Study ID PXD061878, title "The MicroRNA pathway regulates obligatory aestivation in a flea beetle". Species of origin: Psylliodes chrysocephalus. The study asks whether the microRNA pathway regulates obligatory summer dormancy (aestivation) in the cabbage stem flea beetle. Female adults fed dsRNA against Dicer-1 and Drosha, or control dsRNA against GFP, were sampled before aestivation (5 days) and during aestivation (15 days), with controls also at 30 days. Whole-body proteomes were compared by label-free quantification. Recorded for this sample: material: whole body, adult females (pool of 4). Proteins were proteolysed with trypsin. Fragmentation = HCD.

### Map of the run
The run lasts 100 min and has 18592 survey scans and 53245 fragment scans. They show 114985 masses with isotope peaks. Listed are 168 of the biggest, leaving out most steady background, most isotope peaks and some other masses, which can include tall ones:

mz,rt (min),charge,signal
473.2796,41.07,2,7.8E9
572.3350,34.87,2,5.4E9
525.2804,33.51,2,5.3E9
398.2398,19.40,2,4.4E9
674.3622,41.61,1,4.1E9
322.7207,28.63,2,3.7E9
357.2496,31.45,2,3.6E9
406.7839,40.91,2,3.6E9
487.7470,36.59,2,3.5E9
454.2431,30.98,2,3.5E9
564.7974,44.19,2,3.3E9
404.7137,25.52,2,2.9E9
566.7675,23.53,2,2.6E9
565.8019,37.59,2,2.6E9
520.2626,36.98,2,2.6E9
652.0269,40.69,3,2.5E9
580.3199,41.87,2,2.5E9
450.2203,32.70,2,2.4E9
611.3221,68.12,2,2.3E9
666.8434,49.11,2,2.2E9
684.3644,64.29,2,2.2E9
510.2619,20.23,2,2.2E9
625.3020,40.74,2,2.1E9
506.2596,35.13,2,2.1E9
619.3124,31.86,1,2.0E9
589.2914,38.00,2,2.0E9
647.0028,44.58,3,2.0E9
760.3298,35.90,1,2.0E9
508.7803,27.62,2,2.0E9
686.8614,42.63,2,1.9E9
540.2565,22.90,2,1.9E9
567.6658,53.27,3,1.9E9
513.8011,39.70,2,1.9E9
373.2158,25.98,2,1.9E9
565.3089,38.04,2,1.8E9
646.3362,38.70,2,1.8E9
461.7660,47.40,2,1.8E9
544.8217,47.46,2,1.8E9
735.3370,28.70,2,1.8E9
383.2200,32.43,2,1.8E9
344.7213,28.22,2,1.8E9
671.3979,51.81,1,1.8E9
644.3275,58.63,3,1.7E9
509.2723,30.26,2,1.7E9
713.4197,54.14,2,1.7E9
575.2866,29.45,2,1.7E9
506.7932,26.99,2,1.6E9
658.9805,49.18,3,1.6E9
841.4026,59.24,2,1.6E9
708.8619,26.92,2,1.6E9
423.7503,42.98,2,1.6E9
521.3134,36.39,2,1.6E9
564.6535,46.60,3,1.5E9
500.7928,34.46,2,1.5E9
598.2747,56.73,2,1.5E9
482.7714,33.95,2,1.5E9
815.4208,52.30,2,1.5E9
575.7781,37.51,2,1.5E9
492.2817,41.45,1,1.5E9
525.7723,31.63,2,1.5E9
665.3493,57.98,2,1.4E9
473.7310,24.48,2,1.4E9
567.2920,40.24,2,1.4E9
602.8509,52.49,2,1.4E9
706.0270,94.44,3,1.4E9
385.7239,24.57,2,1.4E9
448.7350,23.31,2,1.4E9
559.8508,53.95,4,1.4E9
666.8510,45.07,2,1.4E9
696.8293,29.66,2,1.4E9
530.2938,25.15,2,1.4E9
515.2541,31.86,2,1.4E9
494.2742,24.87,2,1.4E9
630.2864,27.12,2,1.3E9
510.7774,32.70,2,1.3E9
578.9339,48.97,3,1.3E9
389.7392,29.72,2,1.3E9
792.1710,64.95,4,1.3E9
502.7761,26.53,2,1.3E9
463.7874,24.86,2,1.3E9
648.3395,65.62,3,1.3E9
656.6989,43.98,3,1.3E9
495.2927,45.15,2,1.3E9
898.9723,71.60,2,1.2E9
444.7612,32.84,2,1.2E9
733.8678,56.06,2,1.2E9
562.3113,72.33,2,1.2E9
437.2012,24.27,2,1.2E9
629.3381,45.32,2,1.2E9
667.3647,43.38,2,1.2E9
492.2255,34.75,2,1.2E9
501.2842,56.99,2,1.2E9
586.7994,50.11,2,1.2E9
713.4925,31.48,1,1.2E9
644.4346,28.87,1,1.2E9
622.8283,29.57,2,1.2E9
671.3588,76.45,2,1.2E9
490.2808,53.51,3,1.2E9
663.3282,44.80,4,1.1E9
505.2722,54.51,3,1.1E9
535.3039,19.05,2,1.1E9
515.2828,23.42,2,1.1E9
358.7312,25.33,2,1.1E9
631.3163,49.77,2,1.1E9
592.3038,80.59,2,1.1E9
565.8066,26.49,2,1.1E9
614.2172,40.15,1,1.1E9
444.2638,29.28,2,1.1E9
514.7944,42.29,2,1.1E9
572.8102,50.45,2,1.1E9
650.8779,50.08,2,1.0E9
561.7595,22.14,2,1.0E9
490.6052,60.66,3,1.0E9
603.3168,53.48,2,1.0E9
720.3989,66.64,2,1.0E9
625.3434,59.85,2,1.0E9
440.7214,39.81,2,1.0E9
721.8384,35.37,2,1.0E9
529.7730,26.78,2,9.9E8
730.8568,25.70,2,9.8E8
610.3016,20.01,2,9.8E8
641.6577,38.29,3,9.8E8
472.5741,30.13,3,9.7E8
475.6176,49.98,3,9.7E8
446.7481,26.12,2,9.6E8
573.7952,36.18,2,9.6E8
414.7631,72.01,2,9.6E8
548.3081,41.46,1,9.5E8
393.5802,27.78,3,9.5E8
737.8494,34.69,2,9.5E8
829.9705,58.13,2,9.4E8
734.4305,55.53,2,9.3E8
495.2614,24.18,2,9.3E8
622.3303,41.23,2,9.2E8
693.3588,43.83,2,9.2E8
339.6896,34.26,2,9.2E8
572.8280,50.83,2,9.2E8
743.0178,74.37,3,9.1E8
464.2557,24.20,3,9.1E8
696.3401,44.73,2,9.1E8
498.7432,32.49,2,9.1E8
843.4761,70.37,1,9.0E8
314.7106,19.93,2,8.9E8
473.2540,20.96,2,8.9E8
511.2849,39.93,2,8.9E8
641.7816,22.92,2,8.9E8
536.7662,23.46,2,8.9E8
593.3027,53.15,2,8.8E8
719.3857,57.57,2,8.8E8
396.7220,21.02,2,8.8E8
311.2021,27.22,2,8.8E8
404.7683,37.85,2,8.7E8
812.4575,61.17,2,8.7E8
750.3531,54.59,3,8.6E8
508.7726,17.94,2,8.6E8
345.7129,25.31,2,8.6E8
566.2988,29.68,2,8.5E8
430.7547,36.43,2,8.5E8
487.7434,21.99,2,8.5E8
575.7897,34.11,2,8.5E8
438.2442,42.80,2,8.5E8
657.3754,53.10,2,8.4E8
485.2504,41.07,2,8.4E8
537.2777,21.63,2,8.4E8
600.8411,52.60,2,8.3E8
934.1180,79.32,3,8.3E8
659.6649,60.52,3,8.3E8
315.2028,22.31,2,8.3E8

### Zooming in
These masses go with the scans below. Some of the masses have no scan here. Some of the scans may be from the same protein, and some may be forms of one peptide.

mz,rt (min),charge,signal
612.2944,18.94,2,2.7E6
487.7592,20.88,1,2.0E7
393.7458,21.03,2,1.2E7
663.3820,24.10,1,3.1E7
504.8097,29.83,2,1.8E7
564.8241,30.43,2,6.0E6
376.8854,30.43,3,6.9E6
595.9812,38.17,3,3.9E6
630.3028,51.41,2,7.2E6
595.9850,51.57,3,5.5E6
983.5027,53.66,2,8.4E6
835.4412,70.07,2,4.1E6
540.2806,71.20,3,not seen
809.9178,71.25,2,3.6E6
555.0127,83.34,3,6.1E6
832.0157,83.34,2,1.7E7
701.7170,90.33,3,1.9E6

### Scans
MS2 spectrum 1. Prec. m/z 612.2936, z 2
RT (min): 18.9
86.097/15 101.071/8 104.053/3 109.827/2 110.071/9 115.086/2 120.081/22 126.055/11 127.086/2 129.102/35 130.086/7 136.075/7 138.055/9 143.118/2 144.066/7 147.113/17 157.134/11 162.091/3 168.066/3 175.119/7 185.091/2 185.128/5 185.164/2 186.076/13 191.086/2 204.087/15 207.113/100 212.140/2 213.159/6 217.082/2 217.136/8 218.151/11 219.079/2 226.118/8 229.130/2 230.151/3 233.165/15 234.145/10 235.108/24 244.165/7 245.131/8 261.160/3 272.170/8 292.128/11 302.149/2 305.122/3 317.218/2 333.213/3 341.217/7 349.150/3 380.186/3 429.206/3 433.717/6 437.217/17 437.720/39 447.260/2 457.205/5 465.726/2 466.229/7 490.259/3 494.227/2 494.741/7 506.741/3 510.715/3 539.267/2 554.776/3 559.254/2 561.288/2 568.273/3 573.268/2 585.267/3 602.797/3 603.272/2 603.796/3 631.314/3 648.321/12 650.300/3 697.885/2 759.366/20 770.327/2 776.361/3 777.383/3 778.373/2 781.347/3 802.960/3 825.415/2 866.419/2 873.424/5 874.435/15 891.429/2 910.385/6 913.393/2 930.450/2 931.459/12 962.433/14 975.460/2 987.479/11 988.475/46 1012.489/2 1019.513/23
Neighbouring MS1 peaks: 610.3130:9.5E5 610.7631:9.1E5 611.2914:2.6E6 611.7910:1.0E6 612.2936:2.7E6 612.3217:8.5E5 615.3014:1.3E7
Call: ALQEMTDEASK isolated at M+1, 0.45
Fragment ions:
147.113,y1
234.145,y2
650.300,y6
781.347,y7
910.385,y8
185.128,b2
573.268,b5
129.102,y1-18
130.086,y1-17
510.715,y9-18^2
157.134,a2
603.272,parent-17^2
86.097,imm. L/I
101.071,imm. Q
104.053,imm. M

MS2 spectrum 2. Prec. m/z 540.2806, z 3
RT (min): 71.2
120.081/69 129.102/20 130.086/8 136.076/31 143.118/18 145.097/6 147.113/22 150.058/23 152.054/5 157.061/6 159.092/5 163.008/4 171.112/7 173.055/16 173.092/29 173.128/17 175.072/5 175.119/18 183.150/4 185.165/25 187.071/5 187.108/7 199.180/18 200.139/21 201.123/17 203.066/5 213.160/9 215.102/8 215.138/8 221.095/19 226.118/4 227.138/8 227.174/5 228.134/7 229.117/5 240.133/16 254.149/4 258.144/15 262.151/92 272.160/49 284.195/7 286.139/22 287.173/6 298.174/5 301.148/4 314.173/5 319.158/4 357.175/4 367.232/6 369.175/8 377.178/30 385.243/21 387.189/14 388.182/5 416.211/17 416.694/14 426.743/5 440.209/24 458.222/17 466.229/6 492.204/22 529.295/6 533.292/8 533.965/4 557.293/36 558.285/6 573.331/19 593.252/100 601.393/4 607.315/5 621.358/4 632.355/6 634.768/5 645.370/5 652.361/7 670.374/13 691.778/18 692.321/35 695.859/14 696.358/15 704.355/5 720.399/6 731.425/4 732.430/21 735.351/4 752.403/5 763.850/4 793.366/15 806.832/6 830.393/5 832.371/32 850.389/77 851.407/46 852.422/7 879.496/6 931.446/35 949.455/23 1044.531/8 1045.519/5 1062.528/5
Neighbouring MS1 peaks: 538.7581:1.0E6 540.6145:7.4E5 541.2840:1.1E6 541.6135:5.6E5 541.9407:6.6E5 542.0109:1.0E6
Call: DGLTAVIVGTVTDDSR, 0.99
Fragment ions:
175.119,y1
262.151,y2
377.178,y3
492.204,y4
593.252,y5
692.321,y6
793.366,y7
850.389,y8
949.455,y9
752.403,y15^2
173.055,b2
286.139,b3
387.189,b4
458.222,b5
557.293,b6
670.374,b7
388.182,y7-18^2
832.371,y8-18
416.694,y8-18^2
931.446,y9-18
466.229,y9-18^2
1044.531,y10-18
1045.519,y10-17
369.175,b4-18
440.209,b5-18
652.361,b7-18
258.144,a3
529.295,a6
143.118,internal GL-28
145.097,internal TA-28
171.112,internal GL
173.092,internal TA
173.128,internal TV-28
175.072,internal DS-28
185.165,internal VI-28
201.123,internal TV
203.066,internal DS
213.160,internal VI
215.138,internal LT
254.149,internal GLT-18
272.160,internal GLT
284.195,internal AVI
385.243,internal LTAV

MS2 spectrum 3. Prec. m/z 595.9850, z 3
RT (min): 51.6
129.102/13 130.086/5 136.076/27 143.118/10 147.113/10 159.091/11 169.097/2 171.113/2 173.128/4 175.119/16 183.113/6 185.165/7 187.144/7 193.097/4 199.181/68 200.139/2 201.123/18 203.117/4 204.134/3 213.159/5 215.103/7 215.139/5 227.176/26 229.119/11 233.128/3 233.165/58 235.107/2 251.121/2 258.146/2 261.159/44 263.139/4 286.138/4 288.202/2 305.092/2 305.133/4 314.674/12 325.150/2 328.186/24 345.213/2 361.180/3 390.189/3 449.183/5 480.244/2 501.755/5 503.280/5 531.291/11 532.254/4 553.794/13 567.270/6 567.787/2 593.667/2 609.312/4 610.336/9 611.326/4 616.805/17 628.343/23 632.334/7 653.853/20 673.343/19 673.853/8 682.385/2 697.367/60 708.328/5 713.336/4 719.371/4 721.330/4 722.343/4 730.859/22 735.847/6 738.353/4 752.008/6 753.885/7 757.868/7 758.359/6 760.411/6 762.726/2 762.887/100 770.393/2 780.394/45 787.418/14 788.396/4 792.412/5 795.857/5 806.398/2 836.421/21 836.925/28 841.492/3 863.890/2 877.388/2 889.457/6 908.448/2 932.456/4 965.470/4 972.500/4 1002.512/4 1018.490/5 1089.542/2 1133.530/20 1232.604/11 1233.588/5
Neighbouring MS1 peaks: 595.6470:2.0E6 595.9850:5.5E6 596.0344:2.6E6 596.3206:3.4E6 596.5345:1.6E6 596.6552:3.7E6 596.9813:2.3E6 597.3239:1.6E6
Call: LFMSSIYRPPMSLSR isolated at M+1, 0.90
Fragment ions:
175.119,y1
787.418,y7
553.794,y9^2
610.336,y10^2
653.853,y11^2
697.367,y12^2
762.887,y13^2
836.421,y14^2
261.159,b2
770.393,y7-17
1089.542,y9-17
753.885,b13-17^2
233.165,a2
136.076,imm. Y
836.925,y14^2 isotope

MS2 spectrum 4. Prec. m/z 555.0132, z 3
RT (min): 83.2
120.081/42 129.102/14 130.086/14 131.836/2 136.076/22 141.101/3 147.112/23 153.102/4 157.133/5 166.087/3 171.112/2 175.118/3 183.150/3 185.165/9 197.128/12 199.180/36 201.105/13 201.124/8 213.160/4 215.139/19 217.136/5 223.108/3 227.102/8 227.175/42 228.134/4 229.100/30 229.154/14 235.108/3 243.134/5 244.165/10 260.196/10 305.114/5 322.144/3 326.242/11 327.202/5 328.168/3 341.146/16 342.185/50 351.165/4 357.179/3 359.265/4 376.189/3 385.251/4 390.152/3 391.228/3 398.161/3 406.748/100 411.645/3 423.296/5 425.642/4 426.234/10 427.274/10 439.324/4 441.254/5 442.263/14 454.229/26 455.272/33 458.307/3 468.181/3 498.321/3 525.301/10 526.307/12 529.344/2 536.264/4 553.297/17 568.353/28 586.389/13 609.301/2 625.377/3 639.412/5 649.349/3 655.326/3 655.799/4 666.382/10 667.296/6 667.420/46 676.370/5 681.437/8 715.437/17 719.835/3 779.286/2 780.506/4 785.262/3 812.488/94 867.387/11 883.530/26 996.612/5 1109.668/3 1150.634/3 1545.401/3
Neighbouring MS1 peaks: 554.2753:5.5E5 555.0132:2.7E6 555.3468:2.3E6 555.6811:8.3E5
Call: ILVPMLLAPENLVLK, 0.99
Fragment ions:
147.112,y1
260.196,y2
359.265,y3
586.389,y5
715.437,y6
812.488,y7
406.748,y7^2
883.530,y8
442.263,y8^2
996.612,y9
227.175,b2
326.242,b3
423.296,b4
667.420,b6
780.506,b7
129.102,y1-18
130.086,y1-17
199.180,a2
185.165,internal LV-28
197.128,internal VP
201.105,internal PM-28
213.160,internal LV
227.102,internal PE
228.134,internal NL
229.100,internal PM
327.202,internal NLV
328.168,internal VPM
341.146,internal PEN
342.185,internal PML
357.179,internal ENL
441.254,internal LVPM
454.229,internal PENL
455.272,internal PMLL
526.307,internal PMLLA
553.297,internal PENLV
666.382,internal PENLVL

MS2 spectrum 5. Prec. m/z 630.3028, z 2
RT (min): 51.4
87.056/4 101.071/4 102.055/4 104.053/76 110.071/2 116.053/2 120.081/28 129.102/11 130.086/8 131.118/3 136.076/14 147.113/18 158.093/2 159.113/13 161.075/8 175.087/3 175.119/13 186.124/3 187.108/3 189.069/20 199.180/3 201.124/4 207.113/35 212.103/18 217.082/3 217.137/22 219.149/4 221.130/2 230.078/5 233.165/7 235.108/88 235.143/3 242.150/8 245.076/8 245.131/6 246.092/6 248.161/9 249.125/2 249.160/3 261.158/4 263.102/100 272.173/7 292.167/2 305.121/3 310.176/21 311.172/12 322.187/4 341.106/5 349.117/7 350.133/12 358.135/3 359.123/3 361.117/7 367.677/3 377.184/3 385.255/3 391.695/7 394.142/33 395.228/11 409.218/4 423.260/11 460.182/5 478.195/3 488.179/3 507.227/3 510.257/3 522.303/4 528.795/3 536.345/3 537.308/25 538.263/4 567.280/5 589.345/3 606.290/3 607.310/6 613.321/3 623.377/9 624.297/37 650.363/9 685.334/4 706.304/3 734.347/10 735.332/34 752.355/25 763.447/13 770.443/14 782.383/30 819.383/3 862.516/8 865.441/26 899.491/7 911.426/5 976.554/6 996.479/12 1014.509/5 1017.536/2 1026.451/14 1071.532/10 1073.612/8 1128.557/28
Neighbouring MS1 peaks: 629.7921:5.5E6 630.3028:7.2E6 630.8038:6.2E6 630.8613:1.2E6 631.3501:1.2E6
Call: MGGDEFSLIYK, 0.99
Fragment ions:
147.113,y1
310.176,y2
423.260,y3
536.345,y4
623.377,y5
770.443,y6
899.491,y7
1014.509,y8
1071.532,y9
1128.557,y10
189.069,b2
246.092,b3
361.117,b4
129.102,y1-18
130.086,y1-17
292.167,y2-18
161.075,a2
230.078,internal GGD
359.123,internal GGDE
102.055,imm. E
104.053,imm. M
120.081,imm. F
136.076,imm. Y
Apparently also in the isolation window: DFMIQGGDFTK (2+, m/z 629.79): y2 248.161, b2 263.102, b3 394.142, y3 395.228, b4 507.227, y4 510.257, y5 567.280, y6 624.297, y7 752.355, y8 865.441, y9 996.479

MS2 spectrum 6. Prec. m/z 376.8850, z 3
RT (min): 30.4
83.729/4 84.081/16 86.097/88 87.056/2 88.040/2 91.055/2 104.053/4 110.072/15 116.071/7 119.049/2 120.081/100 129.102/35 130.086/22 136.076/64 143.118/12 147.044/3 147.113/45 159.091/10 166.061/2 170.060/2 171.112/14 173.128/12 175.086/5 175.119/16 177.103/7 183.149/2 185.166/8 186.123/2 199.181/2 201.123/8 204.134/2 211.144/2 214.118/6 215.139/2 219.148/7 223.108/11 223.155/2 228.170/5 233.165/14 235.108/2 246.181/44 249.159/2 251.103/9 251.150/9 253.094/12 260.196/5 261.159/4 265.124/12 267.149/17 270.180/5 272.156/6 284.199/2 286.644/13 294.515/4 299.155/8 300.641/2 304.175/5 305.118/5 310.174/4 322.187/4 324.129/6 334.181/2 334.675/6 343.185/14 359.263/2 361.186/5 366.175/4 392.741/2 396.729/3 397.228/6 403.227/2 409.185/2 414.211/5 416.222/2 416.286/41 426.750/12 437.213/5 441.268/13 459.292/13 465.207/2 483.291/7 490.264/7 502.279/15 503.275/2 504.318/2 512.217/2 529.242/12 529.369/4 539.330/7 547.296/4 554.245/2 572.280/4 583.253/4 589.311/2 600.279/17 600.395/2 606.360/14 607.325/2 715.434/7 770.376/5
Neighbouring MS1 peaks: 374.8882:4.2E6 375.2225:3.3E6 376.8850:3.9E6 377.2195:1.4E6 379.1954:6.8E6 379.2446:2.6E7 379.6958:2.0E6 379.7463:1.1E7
Call: YLHDALGIVK, 0.99
Fragment ions:
147.113,y1
246.181,y2
359.263,y3
416.286,y4
529.369,y5
715.434,y7
426.750,y8^2
483.291,y9^2
414.211,b3
529.242,b4
265.124,b4^2
600.279,b5
300.641,b5^2
770.376,b7
129.102,y1-18
130.086,y1-17
228.170,y2-18
249.159,a2
572.280,a5
143.118,internal LG-28
171.112,internal LG
223.155,internal LH-28
251.150,internal LH
253.094,internal HD
270.180,internal GIV
284.199,internal LGI
324.129,internal HDA
366.175,internal LHD
437.213,internal LHDA
84.081,imm. K-17
86.097,imm. L/I
88.040,imm. D
110.072,imm. H
136.076,imm. Y

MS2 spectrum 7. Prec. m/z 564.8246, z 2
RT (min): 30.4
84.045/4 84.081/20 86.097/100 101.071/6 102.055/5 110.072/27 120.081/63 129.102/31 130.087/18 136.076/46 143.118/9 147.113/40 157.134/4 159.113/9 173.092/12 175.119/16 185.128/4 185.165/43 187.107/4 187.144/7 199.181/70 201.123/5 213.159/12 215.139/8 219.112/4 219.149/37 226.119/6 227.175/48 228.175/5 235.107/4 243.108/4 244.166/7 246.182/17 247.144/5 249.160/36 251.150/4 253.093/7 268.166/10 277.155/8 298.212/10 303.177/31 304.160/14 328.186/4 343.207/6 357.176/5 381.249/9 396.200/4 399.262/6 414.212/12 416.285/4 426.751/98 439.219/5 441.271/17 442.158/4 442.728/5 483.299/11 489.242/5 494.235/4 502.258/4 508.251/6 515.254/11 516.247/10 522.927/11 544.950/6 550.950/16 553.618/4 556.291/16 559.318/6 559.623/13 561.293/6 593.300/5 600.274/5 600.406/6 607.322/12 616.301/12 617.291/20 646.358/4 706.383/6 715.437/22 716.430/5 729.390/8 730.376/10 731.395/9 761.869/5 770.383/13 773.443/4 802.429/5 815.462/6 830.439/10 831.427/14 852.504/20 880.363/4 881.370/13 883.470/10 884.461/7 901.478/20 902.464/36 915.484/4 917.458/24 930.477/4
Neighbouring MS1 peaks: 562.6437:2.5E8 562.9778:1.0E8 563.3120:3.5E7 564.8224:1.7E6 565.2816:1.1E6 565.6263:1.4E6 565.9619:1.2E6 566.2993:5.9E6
Same neutral mass as scan 6, at another charge and at about the same time. Shared peaks include that scan's b5, b7, y1, y2, y4, y7, y8^2 and y9^2.
Call: YLHDALGIVK, 0.99
Fragment ions:
147.113,y1
246.182,y2
416.285,y4
600.406,y6
715.437,y7
852.504,y8
426.751,y8^2
483.299,y9^2
277.155,b2
414.212,b3
600.274,b5
770.383,b7
883.470,b8
129.102,y1-18
130.087,y1-17
399.262,y4-17
396.200,b3-18
249.160,a2
357.176,internal DALG
84.081,imm. K-17
86.097,imm. L/I
110.072,imm. H
136.076,imm. Y
Apparently also in the isolation window: VIDAGEIGEVK (2+, m/z 565.31): b2 213.159, b3 328.186, y7 731.395, y8 802.429, y9 917.458

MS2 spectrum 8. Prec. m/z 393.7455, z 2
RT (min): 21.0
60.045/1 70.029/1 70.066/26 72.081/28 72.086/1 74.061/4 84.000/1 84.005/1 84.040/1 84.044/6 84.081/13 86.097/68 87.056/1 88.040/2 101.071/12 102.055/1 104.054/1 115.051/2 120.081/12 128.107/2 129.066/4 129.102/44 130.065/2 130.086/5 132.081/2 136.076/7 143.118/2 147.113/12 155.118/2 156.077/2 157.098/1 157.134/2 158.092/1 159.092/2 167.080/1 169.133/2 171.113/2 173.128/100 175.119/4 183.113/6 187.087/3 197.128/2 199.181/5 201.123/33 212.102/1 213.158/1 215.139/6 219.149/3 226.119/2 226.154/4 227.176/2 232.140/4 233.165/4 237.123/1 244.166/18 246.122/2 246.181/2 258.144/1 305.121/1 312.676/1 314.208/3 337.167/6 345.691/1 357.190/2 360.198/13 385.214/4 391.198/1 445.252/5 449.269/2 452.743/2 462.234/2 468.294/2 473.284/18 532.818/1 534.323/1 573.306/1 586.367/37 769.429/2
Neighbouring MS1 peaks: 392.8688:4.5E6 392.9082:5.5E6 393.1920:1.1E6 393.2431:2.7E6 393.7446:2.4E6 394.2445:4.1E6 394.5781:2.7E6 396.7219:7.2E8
Call: TVLLQGR, 0.60
Fragment ions:
175.119,y1
232.140,y2
360.198,y3
473.284,y4
586.367,y5
201.123,b2
314.208,b3
158.092,y1-17
183.113,b2-18
74.061,a1
173.128,a2
199.181,internal LL-28
213.158,internal VL
227.176,internal LL
72.081,imm. V
84.044,imm. Q-17
86.097,imm. L/I
101.071,imm. Q

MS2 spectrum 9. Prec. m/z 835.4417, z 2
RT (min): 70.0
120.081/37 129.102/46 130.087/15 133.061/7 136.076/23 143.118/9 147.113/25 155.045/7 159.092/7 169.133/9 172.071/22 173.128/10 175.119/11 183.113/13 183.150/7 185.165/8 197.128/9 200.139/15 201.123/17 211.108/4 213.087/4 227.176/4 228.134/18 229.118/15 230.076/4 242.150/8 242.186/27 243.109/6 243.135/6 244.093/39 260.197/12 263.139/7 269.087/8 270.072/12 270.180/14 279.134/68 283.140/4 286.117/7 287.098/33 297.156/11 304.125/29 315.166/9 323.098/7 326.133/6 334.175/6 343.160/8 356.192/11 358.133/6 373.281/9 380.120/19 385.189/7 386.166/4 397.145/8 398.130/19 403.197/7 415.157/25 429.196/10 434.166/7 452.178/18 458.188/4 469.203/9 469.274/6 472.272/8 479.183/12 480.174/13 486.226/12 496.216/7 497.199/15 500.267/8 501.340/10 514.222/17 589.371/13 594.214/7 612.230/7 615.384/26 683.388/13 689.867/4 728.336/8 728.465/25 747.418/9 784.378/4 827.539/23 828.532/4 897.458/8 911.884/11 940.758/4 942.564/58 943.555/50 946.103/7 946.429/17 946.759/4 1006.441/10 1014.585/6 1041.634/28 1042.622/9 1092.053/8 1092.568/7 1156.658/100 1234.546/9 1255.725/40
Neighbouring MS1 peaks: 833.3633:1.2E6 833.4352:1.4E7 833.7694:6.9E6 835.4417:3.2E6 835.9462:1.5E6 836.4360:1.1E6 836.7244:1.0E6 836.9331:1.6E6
Call: GNDQVDVDVLNQLIK, 0.99
Fragment ions:
147.113,y1
260.197,y2
373.281,y3
501.340,y4
615.384,y5
728.465,y6
827.539,y7
942.564,y8
1041.634,y9
1156.658,y10
1255.725,y11
172.071,b2
287.098,b3
415.157,b4
514.222,b5
129.102,y1-18
130.087,y1-17
242.186,y2-18
683.388,y12-18^2
155.045,b2-17
269.087,b3-18
270.072,b3-17
397.145,b4-18
398.130,b4-17
496.216,b5-18
497.199,b5-17
612.230,b6-17
343.160,internal DQV
356.192,internal LNQ
358.133,internal NDQ
429.196,internal VDVD
458.188,internal DQVD
469.274,internal LNQL

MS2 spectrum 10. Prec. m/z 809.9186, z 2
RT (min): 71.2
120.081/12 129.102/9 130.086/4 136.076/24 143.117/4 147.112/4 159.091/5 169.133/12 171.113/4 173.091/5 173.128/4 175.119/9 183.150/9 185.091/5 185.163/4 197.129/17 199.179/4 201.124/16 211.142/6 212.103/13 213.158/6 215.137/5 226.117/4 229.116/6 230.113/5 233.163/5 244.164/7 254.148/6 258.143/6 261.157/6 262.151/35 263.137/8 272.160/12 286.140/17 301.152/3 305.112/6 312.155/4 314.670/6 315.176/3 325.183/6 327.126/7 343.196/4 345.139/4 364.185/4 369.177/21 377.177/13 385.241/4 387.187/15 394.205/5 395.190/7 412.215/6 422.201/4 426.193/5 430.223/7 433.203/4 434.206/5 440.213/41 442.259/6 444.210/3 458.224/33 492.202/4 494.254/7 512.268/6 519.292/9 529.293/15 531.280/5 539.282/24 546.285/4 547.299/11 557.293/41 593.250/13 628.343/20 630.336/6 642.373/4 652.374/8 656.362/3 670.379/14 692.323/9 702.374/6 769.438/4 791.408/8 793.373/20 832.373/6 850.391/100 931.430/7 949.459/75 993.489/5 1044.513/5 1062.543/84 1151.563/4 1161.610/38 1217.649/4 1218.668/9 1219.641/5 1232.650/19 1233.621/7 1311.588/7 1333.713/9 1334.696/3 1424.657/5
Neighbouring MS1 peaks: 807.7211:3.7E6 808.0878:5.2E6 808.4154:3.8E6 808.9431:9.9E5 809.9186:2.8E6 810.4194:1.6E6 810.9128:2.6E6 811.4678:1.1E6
The same neutral mass as scan 2, in a different charge state and at about the same time. Recurring here: that scan's y2, y3, y4, y5, y6, y7, y8 and y9.
Call: DGLTAVIVGTVTDDSR, 0.99
Fragment ions:
175.119,y1
262.151,y2
377.177,y3
492.202,y4
593.250,y5
692.323,y6
793.373,y7
850.391,y8
949.459,y9
1062.543,y10
1161.610,y11
1232.650,y12
286.140,b3
387.187,b4
458.224,b5
557.293,b6
670.379,b7
769.438,b8
832.373,y8-18
369.177,b4-18
440.213,b5-18
539.282,b6-18
652.374,b7-18
258.143,a3
143.117,internal GL-28
171.113,internal GL
173.091,internal TA
173.128,internal TV-28
185.163,internal VI-28
197.129,internal LT-18
201.124,internal TV
213.158,internal VI
215.137,internal LT
254.148,internal GLT-18
272.160,internal GLT
343.196,internal GLTA
385.241,internal LTAV

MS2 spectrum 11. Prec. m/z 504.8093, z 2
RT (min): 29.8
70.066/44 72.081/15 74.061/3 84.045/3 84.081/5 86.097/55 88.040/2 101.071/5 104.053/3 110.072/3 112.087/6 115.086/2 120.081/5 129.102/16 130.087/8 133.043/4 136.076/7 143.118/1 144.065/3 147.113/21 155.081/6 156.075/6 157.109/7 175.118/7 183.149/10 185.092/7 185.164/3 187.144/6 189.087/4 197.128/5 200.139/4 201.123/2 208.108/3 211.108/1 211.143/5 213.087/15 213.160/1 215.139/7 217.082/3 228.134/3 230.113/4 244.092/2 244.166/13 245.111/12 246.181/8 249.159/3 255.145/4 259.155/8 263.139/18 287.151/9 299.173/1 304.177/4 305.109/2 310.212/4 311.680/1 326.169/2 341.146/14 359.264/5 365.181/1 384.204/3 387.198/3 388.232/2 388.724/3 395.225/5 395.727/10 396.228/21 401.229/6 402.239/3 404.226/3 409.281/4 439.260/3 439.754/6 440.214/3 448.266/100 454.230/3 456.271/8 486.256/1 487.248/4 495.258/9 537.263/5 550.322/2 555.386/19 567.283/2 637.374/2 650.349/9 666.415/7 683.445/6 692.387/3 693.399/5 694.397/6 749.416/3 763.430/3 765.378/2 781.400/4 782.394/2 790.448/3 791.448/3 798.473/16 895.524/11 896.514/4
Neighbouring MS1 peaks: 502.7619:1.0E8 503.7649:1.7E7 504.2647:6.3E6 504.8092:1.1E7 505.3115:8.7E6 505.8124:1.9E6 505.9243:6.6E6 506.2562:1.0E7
Call: LPDQPVIVK, 0.99
Fragment ions:
147.113,y1
246.181,y2
359.264,y3
555.386,y5
683.445,y6
798.473,y7
895.524,y8
448.266,y8^2
211.143,b2
326.169,b3
454.230,b4
650.349,b6
763.430,b7
129.102,y1-18
130.087,y1-17
666.415,y6-17
439.260,y8-18^2
439.754,y8-17^2
183.149,a2
185.092,internal PD-28
185.164,internal VI-28
197.128,internal PV
213.087,internal PD
213.160,internal VI
244.092,internal DQ
310.212,internal PVI
341.146,internal PDQ
409.281,internal PVIV
440.214,internal DQPV
537.263,internal PDQPV
70.066,imm. P
72.081,imm. V
84.045,imm. Q-17
84.081,imm. K-17
86.097,imm. L/I
88.040,imm. D
101.071,imm. Q

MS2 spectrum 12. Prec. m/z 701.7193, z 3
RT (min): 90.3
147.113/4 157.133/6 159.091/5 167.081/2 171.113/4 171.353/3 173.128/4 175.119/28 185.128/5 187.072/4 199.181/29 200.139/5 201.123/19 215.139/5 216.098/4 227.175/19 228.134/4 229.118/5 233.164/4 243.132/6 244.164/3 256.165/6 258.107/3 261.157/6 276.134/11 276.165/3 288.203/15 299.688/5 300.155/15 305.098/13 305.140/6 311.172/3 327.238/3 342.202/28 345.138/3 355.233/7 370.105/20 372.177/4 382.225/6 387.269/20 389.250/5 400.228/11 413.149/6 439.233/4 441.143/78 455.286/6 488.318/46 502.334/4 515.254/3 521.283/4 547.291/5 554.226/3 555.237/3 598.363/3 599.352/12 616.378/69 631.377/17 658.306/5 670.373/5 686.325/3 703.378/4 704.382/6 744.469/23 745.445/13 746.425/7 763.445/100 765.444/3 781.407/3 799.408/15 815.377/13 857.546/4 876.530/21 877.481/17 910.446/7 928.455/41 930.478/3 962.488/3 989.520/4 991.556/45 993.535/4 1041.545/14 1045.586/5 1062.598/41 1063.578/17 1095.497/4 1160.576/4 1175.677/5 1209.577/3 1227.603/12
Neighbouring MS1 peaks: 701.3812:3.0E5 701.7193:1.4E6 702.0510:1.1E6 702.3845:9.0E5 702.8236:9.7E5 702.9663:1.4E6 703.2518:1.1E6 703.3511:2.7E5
Call: LLDLSQEEIADLFQTVIR, 0.99
Fragment ions:
175.119,y1
288.203,y2
387.269,y3
488.318,y4
616.378,y5
763.445,y6
382.225,y6^2
876.530,y7
991.556,y8
1062.598,y9
1175.677,y10
781.407,y13^2
227.175,b2
342.202,b3
455.286,b4
670.373,b6
928.455,b8
1041.545,b9
1227.603,b11
598.363,y5-18
599.352,y5-17
299.688,y5-18^2
746.425,y6-17
930.478,y16-17^2
910.446,b8-18
199.181,a2
157.133,internal IA-28
173.128,internal LS-28
185.128,internal IA
187.072,internal AD
201.123,internal LS
215.139,internal EI-28
216.098,internal SQ
229.118,internal LD
233.164,internal LF-28
243.132,internal EI
258.107,internal QE
261.157,internal LF
276.134,internal FQ
300.155,internal IAD
345.138,internal SQE
372.177,internal EEI

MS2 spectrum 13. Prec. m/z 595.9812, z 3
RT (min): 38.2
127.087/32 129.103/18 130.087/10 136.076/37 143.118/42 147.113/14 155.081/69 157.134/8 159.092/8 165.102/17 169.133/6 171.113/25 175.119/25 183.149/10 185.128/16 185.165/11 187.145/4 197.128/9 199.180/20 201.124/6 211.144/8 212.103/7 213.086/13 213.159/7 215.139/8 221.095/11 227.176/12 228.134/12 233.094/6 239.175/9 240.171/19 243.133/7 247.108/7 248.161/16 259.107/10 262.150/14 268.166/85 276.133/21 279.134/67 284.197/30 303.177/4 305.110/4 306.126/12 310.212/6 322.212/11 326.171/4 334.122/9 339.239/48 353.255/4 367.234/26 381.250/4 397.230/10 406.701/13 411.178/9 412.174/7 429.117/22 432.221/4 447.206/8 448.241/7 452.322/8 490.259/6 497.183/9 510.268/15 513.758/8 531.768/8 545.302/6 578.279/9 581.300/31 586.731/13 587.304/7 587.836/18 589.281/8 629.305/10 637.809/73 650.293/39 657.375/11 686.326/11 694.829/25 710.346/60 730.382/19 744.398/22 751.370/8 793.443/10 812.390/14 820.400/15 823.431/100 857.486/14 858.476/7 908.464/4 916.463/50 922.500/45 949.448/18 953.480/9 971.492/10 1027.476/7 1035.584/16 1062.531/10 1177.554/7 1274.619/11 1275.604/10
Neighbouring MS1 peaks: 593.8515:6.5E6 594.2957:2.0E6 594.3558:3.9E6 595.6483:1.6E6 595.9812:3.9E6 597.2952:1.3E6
Call: GLLLNPDLEDEKAETK isolated at M+1, 0.99
Fragment ions:
147.113,y1
248.161,y2
448.241,y4
820.400,y7
949.448,y8
1062.531,y9
531.768,y9^2
1177.554,y10
589.281,y10^2
1274.619,y11
637.809,y11^2
694.829,y12^2
751.370,y13^2
171.113,b2
284.197,b3
129.103,y1-18
130.087,y1-17
686.326,y12-17^2
143.118,a2

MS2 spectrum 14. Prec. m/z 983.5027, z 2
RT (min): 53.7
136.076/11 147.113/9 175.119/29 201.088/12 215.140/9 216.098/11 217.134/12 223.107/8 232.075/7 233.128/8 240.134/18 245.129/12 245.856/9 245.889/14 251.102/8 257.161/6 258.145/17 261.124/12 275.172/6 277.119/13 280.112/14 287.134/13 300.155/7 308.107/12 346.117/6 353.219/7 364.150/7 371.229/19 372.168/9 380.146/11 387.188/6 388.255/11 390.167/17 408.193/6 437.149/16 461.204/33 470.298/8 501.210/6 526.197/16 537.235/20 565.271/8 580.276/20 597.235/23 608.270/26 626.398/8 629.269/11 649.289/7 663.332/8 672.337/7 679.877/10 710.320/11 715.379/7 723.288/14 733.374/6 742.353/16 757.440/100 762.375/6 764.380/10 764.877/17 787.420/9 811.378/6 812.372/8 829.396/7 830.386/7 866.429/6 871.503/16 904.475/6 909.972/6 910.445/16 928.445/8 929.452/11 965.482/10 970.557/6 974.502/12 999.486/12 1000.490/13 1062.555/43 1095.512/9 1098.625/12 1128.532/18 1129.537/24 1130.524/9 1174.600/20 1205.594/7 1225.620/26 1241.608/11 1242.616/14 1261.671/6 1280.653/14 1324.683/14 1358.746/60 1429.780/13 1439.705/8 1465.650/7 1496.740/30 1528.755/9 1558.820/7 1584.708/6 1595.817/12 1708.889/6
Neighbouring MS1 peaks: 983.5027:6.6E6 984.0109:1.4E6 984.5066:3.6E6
Call: FPYEAPYGAVGGQQILQK, 0.99
Fragment ions:
147.113,y1
275.172,y2
388.255,y3
871.503,y8
970.557,y9
1098.625,y11
1358.746,y13
679.877,y13^2
1429.780,y14
1558.820,y15
909.972,y17^2
245.129,b2
408.193,b3
537.235,b4
608.270,b5
1095.512,b10
257.161,y2-18
258.145,y2-17
371.229,y3-17
217.134,a2
580.276,a5
974.502,parent-18^2
364.150,internal YEA
390.167,internal PYE
461.204,internal PYEA
136.076,imm. Y

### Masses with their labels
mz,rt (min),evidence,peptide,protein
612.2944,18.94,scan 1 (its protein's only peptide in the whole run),ALQEMTDEASK isolated at M+1 (only a guess),"Nitrilase and fragile histidine triad fusion protein NitFhit (A0A9P0GDD2), if the peptide is right (rests on one peptide)"
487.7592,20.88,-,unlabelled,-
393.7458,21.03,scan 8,TVLLQGR (uncertain),"Large ribosomal subunit protein eL18 (A0A9P0CJX5), if the peptide is right"
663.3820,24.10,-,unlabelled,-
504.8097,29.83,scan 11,LPDQPVIVK,Large ribosomal subunit protein uL15 (A0A9P0CMT3)
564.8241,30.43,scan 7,YLHDALGIVK,Vacuolar protein sorting-associated protein 35 (A0A9P0GF31)
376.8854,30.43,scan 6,YLHDALGIVK,Vacuolar protein sorting-associated protein 35 (A0A9P0GF31)
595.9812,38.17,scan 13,GLLLNPDLEDEKAETK isolated at M+1,Vacuolar protein sorting-associated protein 35 (A0A9P0GF31)
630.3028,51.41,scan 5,MGGDEFSLIYK,GB1/RHD3-type G domain-containing protein (A0A9P0CLQ6)
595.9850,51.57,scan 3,LFMSSIYRPPMSLSR isolated at M+1,Large ribosomal subunit protein eL18 (A0A9P0CJX5)
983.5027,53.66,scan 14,FPYEAPYGAVGGQQILQK,GB1/RHD3-type G domain-containing protein (A0A9P0CLQ6)
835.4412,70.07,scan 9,GNDQVDVDVLNQLIK,Vacuolar protein sorting-associated protein 35 (A0A9P0GF31)
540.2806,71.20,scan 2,DGLTAVIVGTVTDDSR,Large ribosomal subunit protein eL18 (A0A9P0CJX5)
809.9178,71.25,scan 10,DGLTAVIVGTVTDDSR,Large ribosomal subunit protein eL18 (A0A9P0CJX5)
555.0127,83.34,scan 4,ILVPMLLAPENLVLK,GB1/RHD3-type G domain-containing protein (A0A9P0CLQ6)
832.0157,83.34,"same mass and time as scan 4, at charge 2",ILVPMLLAPENLVLK,GB1/RHD3-type G domain-containing protein (A0A9P0CLQ6)
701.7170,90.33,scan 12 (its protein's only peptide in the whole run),LLDLSQEEIADLFQTVIR,Nitrilase and fragile histidine triad fusion protein NitFhit (A0A9P0GDD2) (rests on one peptide)

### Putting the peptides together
- Scans 2, 3 and 10: 2 peptides of Large ribosomal subunit protein eL18 (PSYICH_LOCUS1353, A0A9P0CJX5). These scans cover residues 51-65 and 76-91 of its 188 residues. Scan 8 may belong here too.
- Scans 4, 5 and 14: 3 peptides of GB1/RHD3-type G domain-containing protein (PSYICH_LOCUS4033, A0A9P0CLQ6). These scans cover residues 222-239, 300-314 and 409-419 of its 559 residues.
- Scans 6, 7, 9 and 13: 3 peptides of Vacuolar protein sorting-associated protein 35 (PSYICH_LOCUS8854, A0A9P0GF31). These scans cover residues 17-26, 740-754 and 799-814 of its 819 residues.